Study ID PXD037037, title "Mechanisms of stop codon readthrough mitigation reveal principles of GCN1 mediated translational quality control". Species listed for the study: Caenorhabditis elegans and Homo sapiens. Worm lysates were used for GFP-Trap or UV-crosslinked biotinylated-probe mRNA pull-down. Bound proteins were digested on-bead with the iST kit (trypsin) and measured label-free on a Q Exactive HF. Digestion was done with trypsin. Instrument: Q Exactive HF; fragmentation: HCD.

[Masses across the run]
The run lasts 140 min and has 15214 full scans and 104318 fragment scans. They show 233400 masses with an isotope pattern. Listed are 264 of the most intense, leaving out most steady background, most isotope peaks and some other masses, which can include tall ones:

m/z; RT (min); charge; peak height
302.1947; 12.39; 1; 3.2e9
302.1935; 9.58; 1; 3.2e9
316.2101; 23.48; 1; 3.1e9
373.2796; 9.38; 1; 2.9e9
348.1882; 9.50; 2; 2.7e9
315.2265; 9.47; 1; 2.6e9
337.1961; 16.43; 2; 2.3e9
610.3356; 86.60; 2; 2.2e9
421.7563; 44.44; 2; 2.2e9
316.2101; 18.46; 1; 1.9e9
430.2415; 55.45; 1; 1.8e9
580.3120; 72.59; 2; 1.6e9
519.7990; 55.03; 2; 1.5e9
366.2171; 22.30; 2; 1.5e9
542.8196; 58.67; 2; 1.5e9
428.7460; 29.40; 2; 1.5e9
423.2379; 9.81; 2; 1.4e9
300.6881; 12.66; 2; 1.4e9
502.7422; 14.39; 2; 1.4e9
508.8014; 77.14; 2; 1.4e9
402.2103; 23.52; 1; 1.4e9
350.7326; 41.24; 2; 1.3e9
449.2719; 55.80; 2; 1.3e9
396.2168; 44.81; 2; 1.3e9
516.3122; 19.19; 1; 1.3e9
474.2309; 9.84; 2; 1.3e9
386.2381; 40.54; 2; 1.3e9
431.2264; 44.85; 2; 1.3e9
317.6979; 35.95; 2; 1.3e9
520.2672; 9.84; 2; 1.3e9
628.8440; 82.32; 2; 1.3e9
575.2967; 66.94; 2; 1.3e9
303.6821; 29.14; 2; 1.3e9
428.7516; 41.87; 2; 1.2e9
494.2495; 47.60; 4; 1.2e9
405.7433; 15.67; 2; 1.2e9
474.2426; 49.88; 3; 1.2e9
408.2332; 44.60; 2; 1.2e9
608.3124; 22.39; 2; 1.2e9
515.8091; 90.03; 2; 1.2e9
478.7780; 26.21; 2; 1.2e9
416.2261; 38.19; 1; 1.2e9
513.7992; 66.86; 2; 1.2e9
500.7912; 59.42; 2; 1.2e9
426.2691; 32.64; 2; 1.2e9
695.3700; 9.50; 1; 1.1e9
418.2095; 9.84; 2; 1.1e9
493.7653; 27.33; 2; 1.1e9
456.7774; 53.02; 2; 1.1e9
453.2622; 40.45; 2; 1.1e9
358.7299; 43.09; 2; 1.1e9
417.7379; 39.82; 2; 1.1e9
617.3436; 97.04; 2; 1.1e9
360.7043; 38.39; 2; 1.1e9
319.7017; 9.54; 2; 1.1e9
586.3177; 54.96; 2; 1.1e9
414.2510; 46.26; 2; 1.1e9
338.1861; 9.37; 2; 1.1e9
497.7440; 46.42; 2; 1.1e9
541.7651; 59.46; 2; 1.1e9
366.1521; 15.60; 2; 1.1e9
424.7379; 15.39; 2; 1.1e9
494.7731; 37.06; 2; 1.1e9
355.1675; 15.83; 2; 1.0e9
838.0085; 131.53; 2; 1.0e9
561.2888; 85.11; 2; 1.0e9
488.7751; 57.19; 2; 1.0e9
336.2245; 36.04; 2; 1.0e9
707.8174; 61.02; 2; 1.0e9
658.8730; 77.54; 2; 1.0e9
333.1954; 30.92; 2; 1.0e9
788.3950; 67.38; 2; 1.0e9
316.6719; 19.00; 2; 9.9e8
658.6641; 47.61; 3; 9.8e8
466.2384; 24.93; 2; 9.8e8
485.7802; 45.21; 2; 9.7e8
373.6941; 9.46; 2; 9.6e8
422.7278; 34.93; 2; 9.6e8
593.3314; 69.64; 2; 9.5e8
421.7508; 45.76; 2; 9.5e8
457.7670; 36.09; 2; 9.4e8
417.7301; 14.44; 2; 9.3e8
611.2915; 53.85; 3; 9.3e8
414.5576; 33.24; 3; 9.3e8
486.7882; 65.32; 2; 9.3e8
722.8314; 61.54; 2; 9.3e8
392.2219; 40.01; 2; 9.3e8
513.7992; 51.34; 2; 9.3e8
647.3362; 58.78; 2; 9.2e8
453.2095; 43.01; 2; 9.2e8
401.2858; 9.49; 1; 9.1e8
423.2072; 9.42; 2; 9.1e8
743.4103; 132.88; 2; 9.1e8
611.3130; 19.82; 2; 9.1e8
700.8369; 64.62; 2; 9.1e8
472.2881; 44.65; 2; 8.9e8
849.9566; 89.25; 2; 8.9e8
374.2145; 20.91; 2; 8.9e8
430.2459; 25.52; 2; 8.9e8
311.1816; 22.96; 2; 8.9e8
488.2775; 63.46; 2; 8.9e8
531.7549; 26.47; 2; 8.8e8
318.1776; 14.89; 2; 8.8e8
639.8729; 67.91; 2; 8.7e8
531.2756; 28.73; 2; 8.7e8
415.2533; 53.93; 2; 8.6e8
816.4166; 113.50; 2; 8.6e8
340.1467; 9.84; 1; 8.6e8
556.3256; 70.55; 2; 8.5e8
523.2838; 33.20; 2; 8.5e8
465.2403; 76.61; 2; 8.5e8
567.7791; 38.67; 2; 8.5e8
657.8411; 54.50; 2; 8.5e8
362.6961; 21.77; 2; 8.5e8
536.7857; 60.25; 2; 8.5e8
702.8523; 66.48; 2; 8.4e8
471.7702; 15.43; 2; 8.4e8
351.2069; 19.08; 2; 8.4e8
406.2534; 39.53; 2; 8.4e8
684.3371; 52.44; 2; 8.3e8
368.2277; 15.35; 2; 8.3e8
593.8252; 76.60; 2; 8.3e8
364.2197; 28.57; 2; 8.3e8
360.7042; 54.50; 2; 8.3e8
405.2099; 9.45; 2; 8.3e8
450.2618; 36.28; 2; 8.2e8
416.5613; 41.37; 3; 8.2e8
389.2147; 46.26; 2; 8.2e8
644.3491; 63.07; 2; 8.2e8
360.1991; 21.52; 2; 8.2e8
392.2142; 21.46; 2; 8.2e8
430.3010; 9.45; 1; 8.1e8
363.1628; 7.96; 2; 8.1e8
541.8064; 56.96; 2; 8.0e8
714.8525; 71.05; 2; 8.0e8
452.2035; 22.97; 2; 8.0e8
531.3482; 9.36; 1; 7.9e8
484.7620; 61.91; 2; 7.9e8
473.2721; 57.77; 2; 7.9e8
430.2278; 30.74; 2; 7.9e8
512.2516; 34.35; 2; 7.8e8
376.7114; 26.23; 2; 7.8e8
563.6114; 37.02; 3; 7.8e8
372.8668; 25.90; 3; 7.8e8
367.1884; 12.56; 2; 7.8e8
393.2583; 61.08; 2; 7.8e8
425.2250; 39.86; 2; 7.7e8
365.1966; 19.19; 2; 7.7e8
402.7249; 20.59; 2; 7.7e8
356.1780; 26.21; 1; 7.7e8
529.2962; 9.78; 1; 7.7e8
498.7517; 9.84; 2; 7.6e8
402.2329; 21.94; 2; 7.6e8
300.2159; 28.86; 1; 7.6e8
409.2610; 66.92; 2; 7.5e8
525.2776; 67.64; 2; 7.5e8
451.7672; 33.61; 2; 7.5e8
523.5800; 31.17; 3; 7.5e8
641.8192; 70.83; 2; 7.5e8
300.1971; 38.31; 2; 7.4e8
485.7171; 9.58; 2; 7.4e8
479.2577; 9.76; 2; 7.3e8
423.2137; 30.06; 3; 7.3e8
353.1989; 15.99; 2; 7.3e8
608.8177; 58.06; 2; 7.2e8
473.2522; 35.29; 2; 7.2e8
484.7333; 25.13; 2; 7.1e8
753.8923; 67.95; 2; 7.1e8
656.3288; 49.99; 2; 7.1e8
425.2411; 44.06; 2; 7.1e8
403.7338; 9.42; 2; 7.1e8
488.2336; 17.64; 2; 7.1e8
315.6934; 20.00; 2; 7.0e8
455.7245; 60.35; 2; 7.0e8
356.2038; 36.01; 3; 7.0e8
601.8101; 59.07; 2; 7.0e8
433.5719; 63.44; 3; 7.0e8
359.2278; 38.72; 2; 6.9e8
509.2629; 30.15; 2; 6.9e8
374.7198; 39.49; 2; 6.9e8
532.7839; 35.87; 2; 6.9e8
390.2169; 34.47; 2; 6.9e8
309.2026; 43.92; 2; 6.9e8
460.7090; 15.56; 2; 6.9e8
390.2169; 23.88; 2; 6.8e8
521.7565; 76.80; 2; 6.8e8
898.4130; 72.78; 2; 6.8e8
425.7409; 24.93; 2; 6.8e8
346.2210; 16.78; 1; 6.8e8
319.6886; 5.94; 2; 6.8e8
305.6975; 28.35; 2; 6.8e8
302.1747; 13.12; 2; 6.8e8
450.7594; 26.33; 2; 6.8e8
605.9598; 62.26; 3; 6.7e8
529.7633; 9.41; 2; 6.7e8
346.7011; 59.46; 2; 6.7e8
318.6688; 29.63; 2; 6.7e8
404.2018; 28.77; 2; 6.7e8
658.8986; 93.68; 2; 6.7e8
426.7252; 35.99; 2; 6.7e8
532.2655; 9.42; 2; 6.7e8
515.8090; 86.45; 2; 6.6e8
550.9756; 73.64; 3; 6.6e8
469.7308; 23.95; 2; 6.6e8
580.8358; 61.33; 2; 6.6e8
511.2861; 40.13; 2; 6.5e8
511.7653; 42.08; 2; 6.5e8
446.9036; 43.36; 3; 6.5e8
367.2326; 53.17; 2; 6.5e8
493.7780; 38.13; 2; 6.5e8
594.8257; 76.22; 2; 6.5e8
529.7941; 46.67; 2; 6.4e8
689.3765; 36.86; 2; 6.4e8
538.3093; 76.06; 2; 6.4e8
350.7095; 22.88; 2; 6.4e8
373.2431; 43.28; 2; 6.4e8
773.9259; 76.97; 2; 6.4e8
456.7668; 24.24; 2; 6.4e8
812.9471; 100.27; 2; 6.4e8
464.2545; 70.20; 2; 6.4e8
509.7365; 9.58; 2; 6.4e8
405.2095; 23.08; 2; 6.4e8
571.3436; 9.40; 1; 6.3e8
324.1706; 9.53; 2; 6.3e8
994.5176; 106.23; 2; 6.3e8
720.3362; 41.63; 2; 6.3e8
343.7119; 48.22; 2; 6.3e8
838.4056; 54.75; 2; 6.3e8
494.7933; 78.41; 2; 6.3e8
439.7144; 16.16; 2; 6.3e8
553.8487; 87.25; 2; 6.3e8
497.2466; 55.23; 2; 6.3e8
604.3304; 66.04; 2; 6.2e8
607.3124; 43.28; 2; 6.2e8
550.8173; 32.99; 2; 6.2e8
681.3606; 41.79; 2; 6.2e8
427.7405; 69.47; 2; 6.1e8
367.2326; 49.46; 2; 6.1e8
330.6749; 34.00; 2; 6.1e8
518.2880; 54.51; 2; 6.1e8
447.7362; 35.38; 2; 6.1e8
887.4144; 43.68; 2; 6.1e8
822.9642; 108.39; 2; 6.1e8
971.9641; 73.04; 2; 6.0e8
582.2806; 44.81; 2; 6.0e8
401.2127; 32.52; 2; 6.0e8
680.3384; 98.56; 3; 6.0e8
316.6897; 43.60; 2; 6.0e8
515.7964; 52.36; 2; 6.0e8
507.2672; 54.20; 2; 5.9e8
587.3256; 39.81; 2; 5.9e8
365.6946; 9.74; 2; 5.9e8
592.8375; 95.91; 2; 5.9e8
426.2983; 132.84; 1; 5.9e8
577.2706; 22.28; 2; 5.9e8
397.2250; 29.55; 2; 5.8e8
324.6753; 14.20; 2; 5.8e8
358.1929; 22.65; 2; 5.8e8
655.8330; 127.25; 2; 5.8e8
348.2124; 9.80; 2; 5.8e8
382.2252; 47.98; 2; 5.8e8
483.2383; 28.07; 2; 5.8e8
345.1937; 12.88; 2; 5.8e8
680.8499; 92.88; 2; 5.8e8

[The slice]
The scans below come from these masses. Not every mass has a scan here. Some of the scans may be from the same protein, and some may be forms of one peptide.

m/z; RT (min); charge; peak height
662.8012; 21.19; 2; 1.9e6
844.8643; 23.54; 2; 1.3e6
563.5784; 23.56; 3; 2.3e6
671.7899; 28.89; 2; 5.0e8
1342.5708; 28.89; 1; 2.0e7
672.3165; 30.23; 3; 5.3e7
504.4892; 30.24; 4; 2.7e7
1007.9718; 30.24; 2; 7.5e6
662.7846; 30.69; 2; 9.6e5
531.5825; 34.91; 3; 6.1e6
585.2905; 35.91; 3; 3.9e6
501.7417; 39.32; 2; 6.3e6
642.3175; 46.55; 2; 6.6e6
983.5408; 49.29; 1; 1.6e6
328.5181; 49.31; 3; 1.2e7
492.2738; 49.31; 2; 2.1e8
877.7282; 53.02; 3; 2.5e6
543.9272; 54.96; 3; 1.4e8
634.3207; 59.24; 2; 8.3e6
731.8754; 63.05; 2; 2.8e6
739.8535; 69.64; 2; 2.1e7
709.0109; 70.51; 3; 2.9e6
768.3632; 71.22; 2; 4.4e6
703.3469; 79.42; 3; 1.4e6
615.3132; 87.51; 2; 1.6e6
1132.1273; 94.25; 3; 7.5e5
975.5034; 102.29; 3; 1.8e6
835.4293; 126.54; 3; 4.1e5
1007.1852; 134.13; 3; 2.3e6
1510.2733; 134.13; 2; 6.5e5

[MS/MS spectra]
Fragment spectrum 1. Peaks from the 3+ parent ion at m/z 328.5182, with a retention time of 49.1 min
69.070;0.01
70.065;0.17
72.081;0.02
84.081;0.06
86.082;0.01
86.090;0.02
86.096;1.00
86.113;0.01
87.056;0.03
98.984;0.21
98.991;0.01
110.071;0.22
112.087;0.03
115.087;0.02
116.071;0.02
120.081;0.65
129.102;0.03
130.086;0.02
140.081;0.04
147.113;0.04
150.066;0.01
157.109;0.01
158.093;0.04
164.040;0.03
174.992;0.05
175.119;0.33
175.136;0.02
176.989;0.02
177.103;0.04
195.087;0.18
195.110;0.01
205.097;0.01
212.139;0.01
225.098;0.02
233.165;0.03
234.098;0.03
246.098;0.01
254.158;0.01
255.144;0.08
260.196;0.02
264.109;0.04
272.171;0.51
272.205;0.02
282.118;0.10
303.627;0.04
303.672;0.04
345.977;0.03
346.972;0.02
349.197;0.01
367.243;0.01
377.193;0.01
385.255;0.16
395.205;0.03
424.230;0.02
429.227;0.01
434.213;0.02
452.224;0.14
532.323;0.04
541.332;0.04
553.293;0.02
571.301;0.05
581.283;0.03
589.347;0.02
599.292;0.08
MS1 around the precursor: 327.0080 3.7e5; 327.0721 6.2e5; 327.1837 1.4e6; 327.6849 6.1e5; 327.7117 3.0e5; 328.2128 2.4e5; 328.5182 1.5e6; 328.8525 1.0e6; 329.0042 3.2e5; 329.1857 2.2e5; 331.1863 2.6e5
First choice: HGSLGFLPR
ID confidence: almost certain, 99%
Source protein: Large ribosomal subunit protein uL3 (RPL3, P39023, Homo sapiens)
Peak annotations: 70.07 [Imm-P] | 86.10 [Imm-L/I] | 110.07 [Imm-H] | 112.09 [Imm-R-NH3] | 120.08 [Imm-F] | 157.11 [y1-H2O] | 158.09 [y1-NH3] | 175.12 [y1] | 177.10 [int(GF-CO)] | 195.09 [b2] | 205.10 [int(GF)] | 255.14 [y2-NH3] | 264.11 [b3-H2O] | 272.17 [y2] | 282.12 [b3] | 367.24 [y3-H2O] | 377.19 [b4-H2O] | 385.26 [y3] | 395.21 [b4] | 424.23 [a5] | 434.21 [b5-H2O] | 452.22 [b5] | 532.32 [y4] | 571.30 [a6] | 581.28 [b6-H2O] | 589.35 [y5] | 599.29 [b6]

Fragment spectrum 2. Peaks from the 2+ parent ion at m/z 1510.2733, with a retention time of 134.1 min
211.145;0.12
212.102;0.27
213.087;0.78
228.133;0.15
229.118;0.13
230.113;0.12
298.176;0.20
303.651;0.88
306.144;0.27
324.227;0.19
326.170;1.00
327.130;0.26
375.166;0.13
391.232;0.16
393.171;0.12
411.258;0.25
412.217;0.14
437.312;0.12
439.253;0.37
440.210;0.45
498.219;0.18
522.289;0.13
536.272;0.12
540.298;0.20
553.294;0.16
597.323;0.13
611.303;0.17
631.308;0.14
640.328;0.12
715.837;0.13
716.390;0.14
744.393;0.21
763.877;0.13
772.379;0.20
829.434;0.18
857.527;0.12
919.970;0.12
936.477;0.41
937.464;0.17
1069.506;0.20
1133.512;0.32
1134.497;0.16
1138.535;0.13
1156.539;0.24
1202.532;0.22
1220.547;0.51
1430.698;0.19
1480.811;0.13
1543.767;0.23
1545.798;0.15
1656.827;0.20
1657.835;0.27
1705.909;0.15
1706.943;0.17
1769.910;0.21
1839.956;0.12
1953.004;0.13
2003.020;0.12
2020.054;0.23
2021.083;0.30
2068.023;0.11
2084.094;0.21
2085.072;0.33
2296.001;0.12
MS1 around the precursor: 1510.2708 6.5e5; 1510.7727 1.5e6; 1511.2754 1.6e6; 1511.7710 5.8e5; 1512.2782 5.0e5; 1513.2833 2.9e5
First choice: ENTLMFM(ox)HLSPILLLSLNPDIITGFSS
ID confidence: about even, 45%
Also possible: ENTLM(ox)FMHLSPILLLSLNPDIITGFSS - about even, 40%
The fragments leave the site open.
Source protein: NADH-ubiquinone oxidoreductase chain 4 (MT-ND4, P03905, Homo sapiens)
Peak annotations under the best match: 298.18 [int(LSP)] | 306.14 [int(TGF)] | 324.23 [int(PIL)] | 326.17 [int(PDI)] | 327.13 [b3-H2O] | 411.26 [int(LSPI)] | 412.22 [int(SLNP)] | 437.31 [int(PILL)] | 439.25 [int(PDII)] | 440.21 [b4-H2O] | 498.22 [y5] | 597.32 [int(PDIITG)] | 611.30 [y6] | 763.88 [b13-NH3(2+)] | 772.38 [b13(2+)] | 919.97 [b16-H2O(2+)] | 936.48 [y9] | 1133.51 [b9] | 1156.54 [b10-CH4SO] | 1202.53 [b10-H2O] | 1220.55 [b10] | 1430.70 [b12] | 1543.77 [b13] | 1656.83 [b14] | 1657.84 [b14 M+1] | 1769.91 [b15] | 1839.96 [b16-NH3] | 1953.00 [b17-NH3] | 2084.09 [b18]

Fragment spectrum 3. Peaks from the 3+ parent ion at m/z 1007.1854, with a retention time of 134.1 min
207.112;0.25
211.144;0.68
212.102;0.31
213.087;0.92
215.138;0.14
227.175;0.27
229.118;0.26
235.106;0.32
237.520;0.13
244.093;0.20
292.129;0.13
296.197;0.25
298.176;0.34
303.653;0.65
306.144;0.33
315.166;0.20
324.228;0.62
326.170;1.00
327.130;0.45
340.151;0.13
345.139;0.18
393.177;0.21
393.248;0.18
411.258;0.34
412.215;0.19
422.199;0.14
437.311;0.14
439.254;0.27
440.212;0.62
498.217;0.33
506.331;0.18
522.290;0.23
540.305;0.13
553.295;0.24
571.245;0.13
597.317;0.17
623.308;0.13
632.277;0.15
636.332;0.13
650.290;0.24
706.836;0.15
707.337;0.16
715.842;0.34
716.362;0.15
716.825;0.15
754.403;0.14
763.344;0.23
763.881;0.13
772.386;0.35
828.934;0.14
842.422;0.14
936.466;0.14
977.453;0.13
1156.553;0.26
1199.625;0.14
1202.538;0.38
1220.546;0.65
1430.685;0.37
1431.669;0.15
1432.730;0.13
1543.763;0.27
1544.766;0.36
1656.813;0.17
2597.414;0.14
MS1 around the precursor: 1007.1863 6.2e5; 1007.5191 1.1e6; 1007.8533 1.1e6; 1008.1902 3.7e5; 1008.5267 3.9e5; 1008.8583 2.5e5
First choice: ENTLMFM(ox)HLSPILLLSLNPDIITGFSS
ID confidence: highly likely, 85%
Also possible: ENTLM(ox)FMHLSPILLLSLNPDIITGFSS - less likely, 5%
The fragments leave the site open.
Source protein: NADH-ubiquinone oxidoreductase chain 4 (MT-ND4, P03905, Homo sapiens)
Peak annotations under the best match: 244.09 [b2] | 292.13 [int(GFS)] | 298.18 [int(LSP)] | 306.14 [int(TGF)] | 315.17 [int(SLN)] | 324.23 [int(PIL)] | 326.17 [int(PDI)] | 327.13 [b3-H2O] | 340.15 [y3] | 345.14 [b3] | 393.18 [int(TGFS)] | 411.26 [int(LSPI)] | 437.31 [int(PILL)] | 439.25 [int(PDII)] | 440.21 [b4-H2O] | 498.22 [y5] | 540.31 [int(PDIIT)] | 650.29 [b11-H2O(2+)] | 706.84 [b12-H2O(2+)] | 707.34 [b12-NH3(2+)] | 715.84 [b12(2+)] | 763.88 [b13-NH3(2+)] | 772.39 [b13(2+)] | 828.93 [b14(2+)] | 936.47 [y9] | 1156.55 [b10-CH4SO] | 1202.54 [b10-H2O] | 1220.55 [b10] | 1430.69 [b12] | 1543.76 [b13] | 1544.77 [b13 M+1]

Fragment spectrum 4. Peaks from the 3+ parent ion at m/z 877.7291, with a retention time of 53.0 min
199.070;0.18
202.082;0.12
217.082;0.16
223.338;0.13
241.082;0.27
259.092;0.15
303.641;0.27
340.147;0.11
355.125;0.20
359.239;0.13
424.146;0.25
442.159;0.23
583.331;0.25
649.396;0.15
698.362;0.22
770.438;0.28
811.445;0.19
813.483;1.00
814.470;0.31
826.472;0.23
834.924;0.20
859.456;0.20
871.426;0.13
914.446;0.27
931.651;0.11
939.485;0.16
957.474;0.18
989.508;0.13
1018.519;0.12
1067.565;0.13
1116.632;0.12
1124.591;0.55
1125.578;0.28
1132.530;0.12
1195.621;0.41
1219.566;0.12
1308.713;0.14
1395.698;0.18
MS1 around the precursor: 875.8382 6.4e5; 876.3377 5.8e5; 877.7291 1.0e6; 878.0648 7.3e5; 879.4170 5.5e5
First choice: EENSEESGTGDTSLAGQQLDSHALR
ID confidence: almost certain, 99%
Source protein: BTB/POZ domain-containing protein 9 (BTBD9, Q96Q07, Homo sapiens)
Peak annotations: 202.08 [int(NS)] | 217.08 [int(SE)] | 241.08 [b2-H2O] | 259.09 [b2] | 355.13 [b3-H2O] | 359.24 [y3] | 442.16 [b4-H2O] | 583.33 [y5] | 698.36 [y6] | 811.45 [y7] | 834.92 [y16(2+)] | 957.47 [y19(2+)] | 1067.57 [y9] | 1124.59 [y10] | 1195.62 [y11] | 1308.71 [y12]

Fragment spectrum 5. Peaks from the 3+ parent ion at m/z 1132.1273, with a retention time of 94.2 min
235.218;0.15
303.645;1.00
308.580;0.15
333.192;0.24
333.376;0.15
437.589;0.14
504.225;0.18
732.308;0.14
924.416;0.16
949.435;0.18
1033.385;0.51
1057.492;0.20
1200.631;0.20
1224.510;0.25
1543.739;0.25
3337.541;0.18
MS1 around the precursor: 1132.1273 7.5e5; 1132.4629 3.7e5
First choice: MRSEPDDSDPFSFDGPEIM(ox)GC(cam)TGC(cam)QIDWK picked at isotope +1
ID confidence: about even, 55%
Also possible: other - about even, 45%
Source protein: Nucleosome assembly protein 1-like 1 (NAP1L1, P55209, Homo sapiens), if the peptide is right
Peak annotations: 333.19 [y2] | 504.23 [b4] | 1033.39 [b9] | 1224.51 [y10]

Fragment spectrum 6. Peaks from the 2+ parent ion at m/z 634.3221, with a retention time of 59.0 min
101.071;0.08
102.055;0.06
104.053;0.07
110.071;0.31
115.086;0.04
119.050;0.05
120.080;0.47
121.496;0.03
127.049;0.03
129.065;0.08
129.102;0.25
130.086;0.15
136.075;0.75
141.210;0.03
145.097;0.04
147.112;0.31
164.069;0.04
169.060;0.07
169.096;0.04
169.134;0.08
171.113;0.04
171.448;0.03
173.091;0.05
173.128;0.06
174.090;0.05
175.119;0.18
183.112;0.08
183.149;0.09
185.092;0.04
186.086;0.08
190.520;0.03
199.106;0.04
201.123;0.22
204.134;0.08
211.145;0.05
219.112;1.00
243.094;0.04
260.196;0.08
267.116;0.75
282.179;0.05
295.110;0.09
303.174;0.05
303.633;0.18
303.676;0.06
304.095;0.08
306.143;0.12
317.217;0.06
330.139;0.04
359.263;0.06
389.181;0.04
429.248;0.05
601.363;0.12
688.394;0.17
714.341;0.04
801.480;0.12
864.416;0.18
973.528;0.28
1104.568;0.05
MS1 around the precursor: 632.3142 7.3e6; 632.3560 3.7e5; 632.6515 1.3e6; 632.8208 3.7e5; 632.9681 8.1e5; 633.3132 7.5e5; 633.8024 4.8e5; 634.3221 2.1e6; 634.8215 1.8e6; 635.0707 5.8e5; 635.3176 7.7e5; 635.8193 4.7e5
First choice: YMGDLSGGQVLK
ID confidence: almost certain, 99%
Source protein: Heme oxygenase 2 (HMOX2, P30519, Homo sapiens)
Peak annotations: 101.07 [Imm-Q] | 104.05 [Imm-M] | 129.10 [y1-H2O] | 130.09 [y1-NH3] | 136.08 [Imm-Y] | 147.11 [y1] | 260.20 [y2] | 267.12 [a2] | 295.11 [b2] | 304.10 [int(MGD)] | 330.14 [int(SGGQ)] | 359.26 [y3] | 601.36 [y6] | 688.39 [y7] | 801.48 [y8] | 973.53 [y10] | 1104.57 [y11]

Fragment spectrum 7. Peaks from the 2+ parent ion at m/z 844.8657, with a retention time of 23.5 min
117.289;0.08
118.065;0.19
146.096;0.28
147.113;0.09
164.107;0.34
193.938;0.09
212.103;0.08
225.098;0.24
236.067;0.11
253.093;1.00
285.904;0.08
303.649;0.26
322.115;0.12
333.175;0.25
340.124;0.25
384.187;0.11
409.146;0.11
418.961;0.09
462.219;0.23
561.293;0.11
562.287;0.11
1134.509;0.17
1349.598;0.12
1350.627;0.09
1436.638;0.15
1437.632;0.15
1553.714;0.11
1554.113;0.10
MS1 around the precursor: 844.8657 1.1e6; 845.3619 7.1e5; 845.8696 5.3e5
First choice: DHSSQSEEEVVEGEK
ID confidence: almost certain, 99%
Source protein: BCL2/adenovirus E1B 19 kDa protein-interacting protein 3-like (BNIP3L, O60238, Homo sapiens)
Peak annotations: 147.11 [y1] | 225.10 [a2] | 253.09 [b2] | 322.12 [b3-H2O] | 333.18 [y3] | 340.12 [b3] | 409.15 [b4-H2O] | 462.22 [y4] | 561.29 [y5] | 1134.51 [y10] | 1349.60 [y12] | 1436.64 [y13] | 1437.63 [y13 M+1]

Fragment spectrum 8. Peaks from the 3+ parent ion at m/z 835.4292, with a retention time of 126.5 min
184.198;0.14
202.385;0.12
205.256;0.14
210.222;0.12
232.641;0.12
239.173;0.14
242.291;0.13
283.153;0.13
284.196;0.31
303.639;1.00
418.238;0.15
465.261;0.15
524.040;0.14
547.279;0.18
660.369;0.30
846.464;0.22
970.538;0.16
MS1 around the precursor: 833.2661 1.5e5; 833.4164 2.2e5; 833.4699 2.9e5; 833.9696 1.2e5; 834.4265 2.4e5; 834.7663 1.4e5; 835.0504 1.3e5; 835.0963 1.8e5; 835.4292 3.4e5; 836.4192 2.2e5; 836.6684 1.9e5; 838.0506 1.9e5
First choice: GLIVPMENVATIADC(cam)ASVIEGVSR picked at isotope +3
ID confidence: about even, 55%
Also possible: other - about even, 45%
Source protein: BTB/POZ domain-containing protein 9 (BTBD9, Q96Q07, Homo sapiens), if the peptide is right
Peak annotations: 284.20 [b3] | 418.24 [y4] | 547.28 [y5] | 660.37 [y6] | 846.46 [y8]

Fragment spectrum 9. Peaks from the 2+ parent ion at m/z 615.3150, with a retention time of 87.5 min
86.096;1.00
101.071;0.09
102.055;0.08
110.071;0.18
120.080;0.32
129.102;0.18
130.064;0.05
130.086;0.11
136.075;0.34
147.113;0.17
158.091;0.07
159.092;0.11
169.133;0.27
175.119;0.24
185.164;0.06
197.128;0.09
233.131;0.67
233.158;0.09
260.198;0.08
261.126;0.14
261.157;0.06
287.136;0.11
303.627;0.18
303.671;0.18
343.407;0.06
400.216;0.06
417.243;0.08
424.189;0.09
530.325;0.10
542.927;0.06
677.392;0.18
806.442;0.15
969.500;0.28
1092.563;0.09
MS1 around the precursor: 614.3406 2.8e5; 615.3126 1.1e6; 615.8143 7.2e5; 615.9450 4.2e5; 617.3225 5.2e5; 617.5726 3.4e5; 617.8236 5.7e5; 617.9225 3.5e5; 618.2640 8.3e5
First choice: M(ox)LYEFILER
ID confidence: almost certain, 99%
Source protein: Interferon-related developmental regulator 1 (IFRD1, O00458, Homo sapiens)
Peak annotations: 86.10 [Imm-L/I] | 102.06 [Imm-E] | 120.08 [Imm-F] | 136.08 [Imm-Y] | 158.09 [y1-NH3] | 175.12 [y1] | 197.13 [b2-CH4SO] | 233.13 [a2] | 261.13 [b2] | 261.16 [int(FI)] | 287.14 [y2-NH3] | 400.22 [y3-NH3] | 417.24 [y3] | 424.19 [b3] | 530.33 [y4] | 677.39 [y5] | 806.44 [y6] | 969.50 [y7]

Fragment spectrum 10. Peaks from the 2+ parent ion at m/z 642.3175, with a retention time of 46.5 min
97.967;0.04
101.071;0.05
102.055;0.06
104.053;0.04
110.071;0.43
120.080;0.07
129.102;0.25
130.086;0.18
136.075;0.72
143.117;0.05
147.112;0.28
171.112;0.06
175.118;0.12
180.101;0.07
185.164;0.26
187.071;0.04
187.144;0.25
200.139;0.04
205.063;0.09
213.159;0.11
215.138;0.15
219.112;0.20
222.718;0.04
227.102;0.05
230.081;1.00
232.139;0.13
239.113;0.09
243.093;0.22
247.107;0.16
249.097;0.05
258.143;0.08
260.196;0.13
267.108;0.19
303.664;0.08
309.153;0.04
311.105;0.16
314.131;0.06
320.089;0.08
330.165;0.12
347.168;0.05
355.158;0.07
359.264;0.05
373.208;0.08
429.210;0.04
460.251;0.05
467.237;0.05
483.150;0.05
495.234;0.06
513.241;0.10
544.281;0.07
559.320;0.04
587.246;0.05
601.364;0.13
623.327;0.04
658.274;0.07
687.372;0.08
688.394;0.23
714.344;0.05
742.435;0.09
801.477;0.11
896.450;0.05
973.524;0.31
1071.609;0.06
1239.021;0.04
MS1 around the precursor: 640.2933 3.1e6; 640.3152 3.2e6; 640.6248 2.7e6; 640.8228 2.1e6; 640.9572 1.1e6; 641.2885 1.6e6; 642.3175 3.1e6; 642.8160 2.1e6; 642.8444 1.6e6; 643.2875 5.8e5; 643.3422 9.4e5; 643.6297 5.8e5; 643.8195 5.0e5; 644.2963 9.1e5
Against scan 6, this peptide measures about 15.99 Da heavier. Shared peaks include that scan's y1, y2, y3, y6, y7, y8 and y10. Shifted by that mass: that scan's b2 to 311.11.
First choice: YM(ox)GDLSGGQVLK
ID confidence: almost certain, 99%
Source protein: Heme oxygenase 2 (HMOX2, P30519, Homo sapiens)
Peak annotations: 101.07 [Imm-Q] | 104.05 [Imm-M] | 129.10 [y1-H2O] | 130.09 [y1-NH3] | 136.08 [Imm-Y] | 147.11 [y1] | 247.11 [b2-CH4SO] | 258.14 [int(LSG)] | 260.20 [y2] | 311.11 [b2] | 320.09 [int(M(ox)GD)] | 359.26 [y3] | 483.15 [b4] | 601.36 [y6] | 688.39 [y7] | 801.48 [y8] | 973.52 [y10]

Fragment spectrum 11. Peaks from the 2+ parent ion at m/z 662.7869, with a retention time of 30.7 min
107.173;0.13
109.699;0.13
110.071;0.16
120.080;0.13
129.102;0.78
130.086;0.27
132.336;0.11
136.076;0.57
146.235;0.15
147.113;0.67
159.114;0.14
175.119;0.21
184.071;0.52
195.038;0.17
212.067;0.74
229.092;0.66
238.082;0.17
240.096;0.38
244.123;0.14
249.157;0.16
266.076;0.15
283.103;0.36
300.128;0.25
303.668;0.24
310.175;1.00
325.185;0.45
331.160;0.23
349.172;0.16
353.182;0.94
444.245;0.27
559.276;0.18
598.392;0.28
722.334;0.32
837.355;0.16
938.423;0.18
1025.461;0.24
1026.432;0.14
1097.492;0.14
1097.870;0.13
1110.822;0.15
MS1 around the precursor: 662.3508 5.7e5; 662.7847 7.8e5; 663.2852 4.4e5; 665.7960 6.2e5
First choice: NNASTDYDLSD(-h2o)K
ID confidence: more likely than not, 80%
Also possible: NNASTDYDLS(-h2o)DK - less likely, 5%; other - less likely, 15%
The fragments leave the site open.
Source protein: Large ribosomal subunit protein uL3 (RPL3, P39023, Homo sapiens)
Peak annotations under the best match: 129.10 [y1-H2O] | 130.09 [y1-NH3] | 136.08 [Imm-Y] | 147.11 [y1] | 212.07 [b2-NH3] | 229.09 [b2] | 283.10 [b3-NH3] | 300.13 [b3] | 331.16 [y3] | 444.25 [y4] | 559.28 [y5] | 722.33 [y6] | 837.36 [y7] | 938.42 [y8] | 1025.46 [y9]

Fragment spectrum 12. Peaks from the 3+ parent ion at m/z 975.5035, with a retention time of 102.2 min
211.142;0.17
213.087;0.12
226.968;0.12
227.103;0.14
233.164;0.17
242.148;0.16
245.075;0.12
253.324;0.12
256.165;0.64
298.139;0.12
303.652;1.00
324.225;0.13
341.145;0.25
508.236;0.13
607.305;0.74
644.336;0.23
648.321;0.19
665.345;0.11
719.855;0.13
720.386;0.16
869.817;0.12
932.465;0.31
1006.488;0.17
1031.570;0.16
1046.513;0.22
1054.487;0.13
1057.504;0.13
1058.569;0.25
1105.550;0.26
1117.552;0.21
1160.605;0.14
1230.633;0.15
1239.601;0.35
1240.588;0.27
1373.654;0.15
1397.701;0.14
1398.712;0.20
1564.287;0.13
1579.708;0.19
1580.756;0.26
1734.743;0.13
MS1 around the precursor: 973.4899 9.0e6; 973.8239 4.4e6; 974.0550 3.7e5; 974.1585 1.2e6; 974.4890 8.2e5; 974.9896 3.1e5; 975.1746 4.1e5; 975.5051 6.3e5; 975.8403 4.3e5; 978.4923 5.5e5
First choice: VSDFGGRSLSVLSSSTIIANPDIPEAYK picked at isotope +1
ID confidence: highly likely, 90%
Source protein: Replication protein A 70 kDa DNA-binding subunit (RPA1, P27694, Homo sapiens)
Peak annotations: 298.14 [int(PEA)] | 607.31 [y5] | 644.34 [b13-H2O(2+)] | 720.39 [y6] | 932.47 [y8] | 1006.49 [b10] | 1046.51 [y9] | 1105.55 [b11] | 1117.55 [y10] | 1230.63 [y11] | 1580.76 [b16]

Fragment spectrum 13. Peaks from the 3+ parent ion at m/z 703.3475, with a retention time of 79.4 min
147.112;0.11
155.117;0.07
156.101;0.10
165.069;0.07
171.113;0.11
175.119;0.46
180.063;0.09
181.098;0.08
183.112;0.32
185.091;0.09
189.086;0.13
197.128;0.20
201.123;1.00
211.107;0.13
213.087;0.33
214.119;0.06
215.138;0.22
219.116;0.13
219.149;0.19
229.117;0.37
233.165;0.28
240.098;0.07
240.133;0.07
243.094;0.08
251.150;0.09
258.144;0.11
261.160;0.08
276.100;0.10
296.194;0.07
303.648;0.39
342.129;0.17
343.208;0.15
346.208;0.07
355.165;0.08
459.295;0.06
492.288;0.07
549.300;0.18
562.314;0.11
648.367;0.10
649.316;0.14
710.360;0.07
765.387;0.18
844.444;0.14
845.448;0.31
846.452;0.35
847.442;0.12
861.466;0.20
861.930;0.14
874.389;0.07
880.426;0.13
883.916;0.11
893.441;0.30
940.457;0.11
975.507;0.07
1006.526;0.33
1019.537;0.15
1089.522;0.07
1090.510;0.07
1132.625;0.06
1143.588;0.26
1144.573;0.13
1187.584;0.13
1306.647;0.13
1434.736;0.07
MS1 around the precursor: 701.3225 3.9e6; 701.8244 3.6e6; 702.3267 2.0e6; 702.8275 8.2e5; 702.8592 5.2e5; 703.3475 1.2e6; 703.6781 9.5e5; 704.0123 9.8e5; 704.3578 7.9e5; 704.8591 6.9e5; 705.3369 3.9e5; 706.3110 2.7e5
First choice: EVLGSGMQYHLQSNEFLR
ID confidence: almost certain, 99%
Source protein: Interferon-related developmental regulator 1 (IFRD1, O00458, Homo sapiens)
Peak annotations: 175.12 [y1] | 201.12 [a2] | 211.11 [b2-H2O] | 229.12 [b2] | 240.13 [int(LGS-H2O)] | 258.14 [int(LGS)] | 276.10 [int(SGM)] | 765.39 [y6] | 883.92 [y15(2+)] | 893.44 [y7] | 940.46 [y16(2+)] | 1006.53 [y8] | 1143.59 [y9] | 1306.65 [y10]

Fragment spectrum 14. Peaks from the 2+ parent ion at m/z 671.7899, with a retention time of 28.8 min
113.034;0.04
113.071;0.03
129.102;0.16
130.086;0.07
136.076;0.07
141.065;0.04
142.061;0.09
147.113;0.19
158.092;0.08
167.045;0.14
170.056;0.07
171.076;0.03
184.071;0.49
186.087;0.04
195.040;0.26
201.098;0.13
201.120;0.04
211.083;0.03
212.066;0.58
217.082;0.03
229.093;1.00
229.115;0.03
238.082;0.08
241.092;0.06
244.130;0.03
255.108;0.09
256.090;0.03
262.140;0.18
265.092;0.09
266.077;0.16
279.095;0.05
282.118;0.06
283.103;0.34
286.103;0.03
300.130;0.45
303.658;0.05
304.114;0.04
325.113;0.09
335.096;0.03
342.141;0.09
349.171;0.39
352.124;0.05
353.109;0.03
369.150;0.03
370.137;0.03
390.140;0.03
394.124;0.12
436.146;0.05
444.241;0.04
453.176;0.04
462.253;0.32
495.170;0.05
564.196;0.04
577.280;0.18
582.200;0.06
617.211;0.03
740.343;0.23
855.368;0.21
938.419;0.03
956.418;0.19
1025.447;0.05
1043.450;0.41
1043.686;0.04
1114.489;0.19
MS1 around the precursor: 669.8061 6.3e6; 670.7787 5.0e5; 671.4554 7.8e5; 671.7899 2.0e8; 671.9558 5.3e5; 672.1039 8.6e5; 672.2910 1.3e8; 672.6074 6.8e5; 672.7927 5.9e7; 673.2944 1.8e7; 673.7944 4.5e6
First choice: NNASTDYDLSDK
ID confidence: almost certain, 99%
Source protein: Large ribosomal subunit protein uL3 (RPL3, P39023, Homo sapiens)
Peak annotations: 129.10 [y1-H2O] | 130.09 [y1-NH3] | 136.08 [Imm-Y] | 147.11 [y1] | 158.09 [int(NA-CO)] | 186.09 [int(NA)] | 201.10 [a2] | 211.08 [b2-H2O] | 212.07 [b2-NH3] | 217.08 [int(TD)] | 229.09 [b2] | 229.12 [int(DL)] | 244.13 [y2-H2O] | 262.14 [y2] | 279.10 [int(DY)] | 282.12 [b3-H2O] | 283.10 [b3-NH3] | 286.10 [int(STD-H2O)] | 300.13 [b3] | 304.11 [int(STD)] | 349.17 [y3] | 369.15 [b4-H2O] | 370.14 [b4-NH3] | 394.12 [int(DYD)] | 444.24 [y4-H2O] | 462.25 [y4] | 495.17 [int(TDYD)] | 577.28 [y5] | 740.34 [y6] | 855.37 [y7] | 956.42 [y8] | 1025.45 [y9-H2O] | 1043.45 [y9] | 1114.49 [y10]

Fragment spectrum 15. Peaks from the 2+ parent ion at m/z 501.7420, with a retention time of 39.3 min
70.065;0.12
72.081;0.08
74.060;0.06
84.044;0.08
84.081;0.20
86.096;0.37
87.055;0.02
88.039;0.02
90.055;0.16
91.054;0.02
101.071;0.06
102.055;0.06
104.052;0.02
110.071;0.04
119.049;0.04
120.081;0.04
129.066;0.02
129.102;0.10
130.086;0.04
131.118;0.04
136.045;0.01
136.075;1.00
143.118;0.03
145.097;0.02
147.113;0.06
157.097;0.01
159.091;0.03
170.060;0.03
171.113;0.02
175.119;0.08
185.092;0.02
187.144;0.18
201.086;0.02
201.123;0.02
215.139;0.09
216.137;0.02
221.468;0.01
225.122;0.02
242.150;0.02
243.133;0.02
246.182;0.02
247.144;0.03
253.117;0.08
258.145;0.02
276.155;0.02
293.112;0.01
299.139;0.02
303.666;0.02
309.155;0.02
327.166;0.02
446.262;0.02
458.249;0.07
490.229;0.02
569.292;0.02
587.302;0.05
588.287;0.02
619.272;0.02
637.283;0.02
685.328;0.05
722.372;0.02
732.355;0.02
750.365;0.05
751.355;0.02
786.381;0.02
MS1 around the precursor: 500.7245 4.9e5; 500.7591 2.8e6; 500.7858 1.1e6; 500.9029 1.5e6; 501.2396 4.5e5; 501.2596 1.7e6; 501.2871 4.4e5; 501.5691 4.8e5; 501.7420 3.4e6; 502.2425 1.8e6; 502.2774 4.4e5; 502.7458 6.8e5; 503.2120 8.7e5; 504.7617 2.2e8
First choice: KSEIEYYA
ID confidence: about even, 55%
Also possible: other - about even, 45%
Source protein: Large ribosomal subunit protein eL30 (RPL30, P62888, Homo sapiens), if the peptide is right
Peak annotations: 84.04 [Imm-E-H2O] | 84.08 [Imm-K-NH3] | 86.10 [Imm-L/I] | 90.06 [y1] | 102.06 [Imm-E] | 136.08 [Imm-Y] | 215.14 [int(EI-CO)] | 216.14 [b2] | 225.12 [int(EI-H2O)] | 243.13 [int(EI)] | 253.12 [y2] | 293.11 [int(EY)] | 327.17 [b3-H2O] | 569.29 [b5-H2O] | 587.30 [b5] | 722.37 [a6] | 732.36 [b6-H2O] | 750.37 [b6]

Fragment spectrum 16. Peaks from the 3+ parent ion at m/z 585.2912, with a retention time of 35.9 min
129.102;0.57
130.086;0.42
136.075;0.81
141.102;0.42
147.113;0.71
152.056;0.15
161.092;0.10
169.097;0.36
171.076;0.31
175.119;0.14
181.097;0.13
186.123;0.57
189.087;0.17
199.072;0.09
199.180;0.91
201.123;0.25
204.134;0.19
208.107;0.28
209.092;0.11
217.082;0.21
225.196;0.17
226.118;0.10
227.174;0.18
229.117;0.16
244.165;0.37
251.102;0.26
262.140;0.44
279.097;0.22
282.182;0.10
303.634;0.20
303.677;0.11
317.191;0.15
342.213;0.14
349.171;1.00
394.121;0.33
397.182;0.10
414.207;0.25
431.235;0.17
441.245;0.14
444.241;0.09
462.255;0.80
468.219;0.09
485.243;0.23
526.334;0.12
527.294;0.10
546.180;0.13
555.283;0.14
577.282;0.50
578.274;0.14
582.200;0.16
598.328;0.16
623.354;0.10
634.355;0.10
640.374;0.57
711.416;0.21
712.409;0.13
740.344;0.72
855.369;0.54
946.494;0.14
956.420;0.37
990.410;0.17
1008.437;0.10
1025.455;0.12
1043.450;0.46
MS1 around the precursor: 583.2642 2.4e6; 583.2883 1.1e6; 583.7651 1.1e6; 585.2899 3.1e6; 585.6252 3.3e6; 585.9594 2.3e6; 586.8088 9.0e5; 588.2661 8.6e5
Against scan 14, this peptide measures about 411.29 Da heavier. Recurring here: that scan's y2, y3, y4, y5, y6, y7, y8 and y9. Moved by the same mass: that scan's b2 to 640.37 (b5 here), b3 to 711.42 (b6 here).
First choice: LIK(cam)NNASTDYDLSDK
ID confidence: more likely than not, 70%
Also possible: other - less likely, 30%
Source protein: Large ribosomal subunit protein uL3 (RPL3, P39023, Homo sapiens), if the peptide is right
Peak annotations: 129.10 [y1-H2O] | 130.09 [y1-NH3] | 136.08 [Imm-Y] | 147.11 [y1] | 161.09 [int(ST-CO)] | 171.08 [int(ST-H2O)] | 189.09 [int(ST)] | 199.07 [int(TD-H2O)] | 199.18 [a2] | 201.12 [int(LS)] | 217.08 [int(TD)] | 227.17 [b2] | 229.12 [int(DL)] | 251.10 [int(DY-CO)] | 262.14 [y2] | 279.10 [int(DY)] | 349.17 [y3] | 394.12 [int(DYD)] | 414.21 [int(K(cam)NN)] | 441.25 [b8-H2O(2+)] | 444.24 [y4-H2O] | 462.26 [y4] | 485.24 [int(K(cam)NNA)] | 526.33 [b4] | 527.29 [int(IK(cam)NN)] | 577.28 [y5] | 623.35 [b5-NH3] | 640.37 [b5] | 711.42 [b6] | 740.34 [y6] | 855.37 [y7] | 956.42 [y8] | 1043.45 [y9]

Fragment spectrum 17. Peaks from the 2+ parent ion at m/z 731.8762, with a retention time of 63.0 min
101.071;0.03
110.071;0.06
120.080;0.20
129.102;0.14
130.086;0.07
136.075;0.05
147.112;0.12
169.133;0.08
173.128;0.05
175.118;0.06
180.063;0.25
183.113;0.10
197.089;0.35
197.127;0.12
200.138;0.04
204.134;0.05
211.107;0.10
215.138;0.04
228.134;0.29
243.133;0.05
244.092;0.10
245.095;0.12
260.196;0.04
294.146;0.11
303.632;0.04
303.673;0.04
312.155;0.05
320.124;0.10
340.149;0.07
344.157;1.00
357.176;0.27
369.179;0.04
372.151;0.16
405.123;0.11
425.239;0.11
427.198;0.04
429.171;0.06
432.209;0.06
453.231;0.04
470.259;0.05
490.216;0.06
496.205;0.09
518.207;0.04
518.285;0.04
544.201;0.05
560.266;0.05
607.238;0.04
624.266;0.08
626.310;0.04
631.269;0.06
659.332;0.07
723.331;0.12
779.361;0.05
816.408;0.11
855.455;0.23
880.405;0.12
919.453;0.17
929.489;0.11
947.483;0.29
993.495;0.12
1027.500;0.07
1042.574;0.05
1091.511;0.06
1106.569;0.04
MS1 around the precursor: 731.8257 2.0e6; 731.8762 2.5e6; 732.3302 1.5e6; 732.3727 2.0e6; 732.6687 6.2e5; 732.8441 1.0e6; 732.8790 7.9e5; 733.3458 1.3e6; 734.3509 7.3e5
First choice: LNELLTNM(ox)EELK
ID confidence: almost certain, 99%
Source protein: Regulator of microtubule dynamics protein 2 (RMDN2, Q96LZ7, Homo sapiens)
Peak annotations: 129.10 [y1-H2O] | 130.09 [y1-NH3] | 147.11 [y1] | 200.14 [a2] | 211.11 [b2-NH3] | 228.13 [b2] | 260.20 [y2] | 340.15 [b3-NH3] | 357.18 [b3] | 453.23 [b4-NH3] | 470.26 [b4] | 518.29 [y4] | 779.36 [y6] | 816.41 [y7-CH4SO] | 880.41 [y7] | 929.49 [y8-CH4SO] | 993.50 [y8] | 1042.57 [y9-CH4SO] | 1106.57 [y9]

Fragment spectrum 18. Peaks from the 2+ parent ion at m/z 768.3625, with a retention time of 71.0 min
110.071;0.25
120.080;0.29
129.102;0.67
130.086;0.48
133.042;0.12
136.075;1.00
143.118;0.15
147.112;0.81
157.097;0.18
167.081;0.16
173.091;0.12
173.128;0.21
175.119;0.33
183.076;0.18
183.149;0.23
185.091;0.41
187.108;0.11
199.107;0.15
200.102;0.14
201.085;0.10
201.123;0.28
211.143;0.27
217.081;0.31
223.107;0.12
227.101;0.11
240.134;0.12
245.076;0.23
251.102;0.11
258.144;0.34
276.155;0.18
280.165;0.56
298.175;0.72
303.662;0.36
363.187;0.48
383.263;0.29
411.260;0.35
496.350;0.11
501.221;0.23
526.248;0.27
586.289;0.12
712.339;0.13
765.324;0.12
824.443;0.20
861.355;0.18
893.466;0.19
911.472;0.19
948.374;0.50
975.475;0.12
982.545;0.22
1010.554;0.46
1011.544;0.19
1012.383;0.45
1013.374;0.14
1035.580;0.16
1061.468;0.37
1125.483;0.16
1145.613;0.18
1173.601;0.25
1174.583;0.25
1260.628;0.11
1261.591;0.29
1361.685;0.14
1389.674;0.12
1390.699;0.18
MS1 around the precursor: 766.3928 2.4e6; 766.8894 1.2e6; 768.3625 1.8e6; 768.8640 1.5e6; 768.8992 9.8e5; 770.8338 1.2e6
First choice: LPSLLSC(cam)DDVNM(ox)R
ID confidence: almost certain, 99%
Source protein: Interferon-related developmental regulator 1 (IFRD1, O00458, Homo sapiens)
Peak annotations: 133.04 [Imm-C(cam)] | 175.12 [y1] | 183.15 [a2] | 211.14 [b2] | 280.17 [b3-H2O] | 298.18 [b3] | 383.26 [a4] | 411.26 [b4] | 586.29 [y5-CH4SO] | 765.32 [y6] | 861.36 [y7-CH4SO] | 1012.38 [y8] | 1061.47 [y9-CH4SO] | 1125.48 [y9]

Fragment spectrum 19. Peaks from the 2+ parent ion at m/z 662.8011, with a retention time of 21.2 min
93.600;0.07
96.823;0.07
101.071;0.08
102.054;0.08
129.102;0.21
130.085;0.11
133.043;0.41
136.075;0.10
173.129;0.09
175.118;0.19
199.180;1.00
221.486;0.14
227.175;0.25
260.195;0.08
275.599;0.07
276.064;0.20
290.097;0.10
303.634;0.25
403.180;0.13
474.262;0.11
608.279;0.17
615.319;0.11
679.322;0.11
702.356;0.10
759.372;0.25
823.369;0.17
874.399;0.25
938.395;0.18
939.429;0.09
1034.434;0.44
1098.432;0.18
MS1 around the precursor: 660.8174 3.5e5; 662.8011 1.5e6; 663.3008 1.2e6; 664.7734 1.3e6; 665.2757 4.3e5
First choice: IIC(cam)DGSASM(ox)QAR
ID confidence: almost certain, 99%
Source protein: Interferon-related developmental regulator 1 (IFRD1, O00458, Homo sapiens)
Peak annotations: 101.07 [Imm-Q] | 133.04 [Imm-C(cam)] | 175.12 [y1] | 199.18 [a2] | 227.18 [b2] | 276.06 [int(C(cam)D)] | 403.18 [y8-H2O(2+)] | 608.28 [y5] | 615.32 [y6-CH4SO] | 679.32 [y6] | 759.37 [y8-CH4SO] | 823.37 [y8] | 874.40 [y9-CH4SO] | 938.40 [y9] | 1034.43 [y10-CH4SO] | 1098.43 [y10]

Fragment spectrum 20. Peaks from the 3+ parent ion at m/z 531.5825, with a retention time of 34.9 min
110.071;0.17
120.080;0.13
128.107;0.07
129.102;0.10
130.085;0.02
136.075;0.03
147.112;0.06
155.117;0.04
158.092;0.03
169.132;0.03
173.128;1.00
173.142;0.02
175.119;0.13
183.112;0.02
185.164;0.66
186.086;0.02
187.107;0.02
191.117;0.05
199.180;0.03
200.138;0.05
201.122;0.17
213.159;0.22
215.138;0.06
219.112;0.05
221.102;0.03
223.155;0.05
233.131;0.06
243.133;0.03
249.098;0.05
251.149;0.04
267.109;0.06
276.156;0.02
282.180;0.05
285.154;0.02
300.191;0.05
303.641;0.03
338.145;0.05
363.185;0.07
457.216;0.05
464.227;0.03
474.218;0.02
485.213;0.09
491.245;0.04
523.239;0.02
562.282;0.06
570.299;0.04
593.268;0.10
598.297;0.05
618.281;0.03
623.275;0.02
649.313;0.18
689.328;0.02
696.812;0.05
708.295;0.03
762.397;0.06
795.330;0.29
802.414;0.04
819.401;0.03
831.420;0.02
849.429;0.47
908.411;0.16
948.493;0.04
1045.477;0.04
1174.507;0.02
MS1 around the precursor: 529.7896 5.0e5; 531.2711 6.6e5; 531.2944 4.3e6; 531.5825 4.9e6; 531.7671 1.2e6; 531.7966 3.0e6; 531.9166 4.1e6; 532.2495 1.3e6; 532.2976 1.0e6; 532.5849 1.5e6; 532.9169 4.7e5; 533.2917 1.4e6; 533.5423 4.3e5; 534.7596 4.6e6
First choice: no peptide assigned

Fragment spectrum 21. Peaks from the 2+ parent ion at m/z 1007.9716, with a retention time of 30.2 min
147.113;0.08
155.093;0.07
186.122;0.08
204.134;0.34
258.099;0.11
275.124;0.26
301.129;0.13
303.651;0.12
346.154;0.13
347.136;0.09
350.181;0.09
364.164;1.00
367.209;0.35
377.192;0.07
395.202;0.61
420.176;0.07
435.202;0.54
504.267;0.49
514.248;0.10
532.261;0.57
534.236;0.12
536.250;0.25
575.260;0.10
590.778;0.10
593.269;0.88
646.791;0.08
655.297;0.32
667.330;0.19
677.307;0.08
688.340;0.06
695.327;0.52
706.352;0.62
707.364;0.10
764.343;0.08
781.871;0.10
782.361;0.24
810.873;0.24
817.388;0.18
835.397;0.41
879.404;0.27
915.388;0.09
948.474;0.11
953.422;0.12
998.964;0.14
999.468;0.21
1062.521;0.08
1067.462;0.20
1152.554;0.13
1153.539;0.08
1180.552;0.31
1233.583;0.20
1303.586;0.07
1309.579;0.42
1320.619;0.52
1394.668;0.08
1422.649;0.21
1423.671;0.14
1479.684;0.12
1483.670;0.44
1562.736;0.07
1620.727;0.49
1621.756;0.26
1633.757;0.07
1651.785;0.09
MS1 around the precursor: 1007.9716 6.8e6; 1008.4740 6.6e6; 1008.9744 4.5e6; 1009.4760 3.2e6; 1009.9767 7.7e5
First choice: TGVHHYSGNNIELGTAC(cam)GK
ID confidence: almost certain, 99%
Source protein: Large ribosomal subunit protein eL30 (RPL30, P62888, Homo sapiens)
Peak annotations: 147.11 [y1] | 186.12 [y2-H2O] | 204.13 [y2] | 275.12 [int(HH)] | 301.13 [int(HY)] | 346.15 [y3-H2O] | 347.14 [y3-NH3] | 364.16 [y3] | 367.21 [a4] | 377.19 [b4-H2O] | 395.20 [b4] | 435.20 [y4] | 504.27 [a5] | 514.25 [b5-H2O] | 532.26 [b5] | 534.24 [b10(2+)] | 536.25 [y5] | 575.26 [y6-H2O] | 590.78 [b11(2+)] | 593.27 [y6] | 646.79 [b12-NH3(2+)] | 655.30 [b12(2+)] | 667.33 [a6] | 677.31 [b6-H2O] | 688.34 [y7-H2O] | 695.33 [b6] | 706.35 [y7] | 764.34 [b7-H2O] | 781.87 [b15-H2O(2+)] | 782.36 [b7] | 810.87 [y15(2+)] | 817.39 [y8-H2O] | 835.40 [y8] | 879.40 [y16(2+)] | 948.47 [y9] | 953.42 [b9] | 998.96 [precursor-H2O(2+)] | 999.47 [precursor-NH3(2+)] | 1062.52 [y10] | 1067.46 [b10] | 1152.55 [a11] | 1180.55 [b11] | 1233.58 [y12] | 1303.59 [y13-NH3] | 1309.58 [b12] | 1320.62 [y13] | 1479.68 [b14] | 1483.67 [y14] | 1562.74 [b15-H2O] | 1620.73 [y15] | 1633.76 [b16-H2O] | 1651.79 [b16]

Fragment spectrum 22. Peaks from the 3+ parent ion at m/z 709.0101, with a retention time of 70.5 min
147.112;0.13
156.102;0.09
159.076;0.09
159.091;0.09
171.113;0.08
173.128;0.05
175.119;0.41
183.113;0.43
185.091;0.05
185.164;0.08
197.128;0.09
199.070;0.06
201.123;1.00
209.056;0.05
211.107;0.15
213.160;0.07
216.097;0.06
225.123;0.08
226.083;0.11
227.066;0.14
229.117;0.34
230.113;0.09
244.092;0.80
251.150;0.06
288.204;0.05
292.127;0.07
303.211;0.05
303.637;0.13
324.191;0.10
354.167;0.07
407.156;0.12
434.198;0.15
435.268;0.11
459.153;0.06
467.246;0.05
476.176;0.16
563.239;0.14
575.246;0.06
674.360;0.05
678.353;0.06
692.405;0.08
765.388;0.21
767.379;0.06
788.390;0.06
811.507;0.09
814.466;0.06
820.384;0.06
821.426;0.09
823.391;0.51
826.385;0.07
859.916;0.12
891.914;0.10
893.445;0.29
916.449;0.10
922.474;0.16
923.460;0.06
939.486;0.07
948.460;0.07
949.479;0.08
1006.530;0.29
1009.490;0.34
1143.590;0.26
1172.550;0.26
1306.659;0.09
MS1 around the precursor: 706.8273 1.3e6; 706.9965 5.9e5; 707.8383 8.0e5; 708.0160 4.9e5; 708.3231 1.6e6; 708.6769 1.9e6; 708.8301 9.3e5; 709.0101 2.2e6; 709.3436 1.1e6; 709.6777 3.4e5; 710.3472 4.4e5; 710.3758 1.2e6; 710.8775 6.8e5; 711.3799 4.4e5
First choice: EVLGSGM(ox)QYHLQSNEFLR picked at isotope +1
ID confidence: almost certain, 99%
Source protein: Interferon-related developmental regulator 1 (IFRD1, O00458, Homo sapiens)
Peak annotations: 175.12 [y1] | 201.12 [a2] | 211.11 [b2-H2O] | 229.12 [b2] | 288.20 [y2] | 324.19 [b3-H2O] | 435.27 [y3] | 678.35 [y5] | 765.39 [y6] | 859.92 [y15-CH4SO(2+)] | 891.91 [y15(2+)] | 893.45 [y7] | 948.46 [y16(2+)] | 1006.53 [y8] | 1143.59 [y9] | 1306.66 [y10]

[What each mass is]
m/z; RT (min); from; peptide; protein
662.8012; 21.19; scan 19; IIC(cam)DGSASM(ox)QAR; IFRD1
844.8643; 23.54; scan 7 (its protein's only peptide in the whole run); DHSSQSEEEVVEGEK; BNIP3L (rests on one peptide)
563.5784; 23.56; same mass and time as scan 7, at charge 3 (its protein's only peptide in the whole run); DHSSQSEEEVVEGEK; BNIP3L (rests on one peptide)
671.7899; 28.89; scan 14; NNASTDYDLSDK; RPL3
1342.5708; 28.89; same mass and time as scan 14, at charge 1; NNASTDYDLSDK; RPL3
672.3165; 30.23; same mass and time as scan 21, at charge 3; TGVHHYSGNNIELGTAC(cam)GK; RPL30
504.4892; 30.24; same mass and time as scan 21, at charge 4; TGVHHYSGNNIELGTAC(cam)GK; RPL30
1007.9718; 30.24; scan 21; TGVHHYSGNNIELGTAC(cam)GK; RPL30
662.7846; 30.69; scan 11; NNASTDYDLSD(-h2o)K (site uncertain); RPL3
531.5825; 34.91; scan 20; no label; -
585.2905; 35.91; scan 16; LIK(cam)NNASTDYDLSDK (uncertain); RPL3, if the peptide is right
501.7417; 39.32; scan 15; KSEIEYYA (uncertain); RPL30, if the peptide is right
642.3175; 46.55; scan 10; YM(ox)GDLSGGQVLK; HMOX2
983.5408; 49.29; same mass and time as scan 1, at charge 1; HGSLGFLPR; RPL3
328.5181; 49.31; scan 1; HGSLGFLPR; RPL3
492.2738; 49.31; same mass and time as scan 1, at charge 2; HGSLGFLPR; RPL3
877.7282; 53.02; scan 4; EENSEESGTGDTSLAGQQLDSHALR; BTBD9
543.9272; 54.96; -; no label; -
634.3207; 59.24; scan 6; YMGDLSGGQVLK; HMOX2
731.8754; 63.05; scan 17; LNELLTNM(ox)EELK; RMDN2
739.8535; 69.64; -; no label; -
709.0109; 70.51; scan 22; EVLGSGM(ox)QYHLQSNEFLR picked at isotope +1; IFRD1
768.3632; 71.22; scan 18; LPSLLSC(cam)DDVNM(ox)R; IFRD1
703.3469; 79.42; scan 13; EVLGSGMQYHLQSNEFLR; IFRD1
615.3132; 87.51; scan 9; M(ox)LYEFILER; IFRD1
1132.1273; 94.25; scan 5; MRSEPDDSDPFSFDGPEIM(ox)GC(cam)TGC(cam)QIDWK picked at isotope +1 (uncertain); NAP1L1, if the peptide is right
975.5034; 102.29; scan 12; VSDFGGRSLSVLSSSTIIANPDIPEAYK picked at isotope +1; RPA1
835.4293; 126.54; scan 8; GLIVPMENVATIADC(cam)ASVIEGVSR picked at isotope +3 (uncertain); BTBD9, if the peptide is right
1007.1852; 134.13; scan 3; ENTLMFM(ox)HLSPILLLSLNPDIITGFSS (site uncertain); MT-ND4
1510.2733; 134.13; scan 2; ENTLMFM(ox)HLSPILLLSLNPDIITGFSS (site uncertain); MT-ND4

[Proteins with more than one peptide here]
- Scans 1, 11 and 14: 2 peptides of Large ribosomal subunit protein uL3 (RPL3, P39023, Homo sapiens). These scans cover residues 11-19 and 301-312 of its 403 residues. Scan 16 may belong here too.
- Scans 9, 13, 18, 19 and 22: 4 peptides of Interferon-related developmental regulator 1 (IFRD1, O00458, Homo sapiens). These scans cover residues 114-122, 176-187, 271-283 and 379-396 of its 451 residues.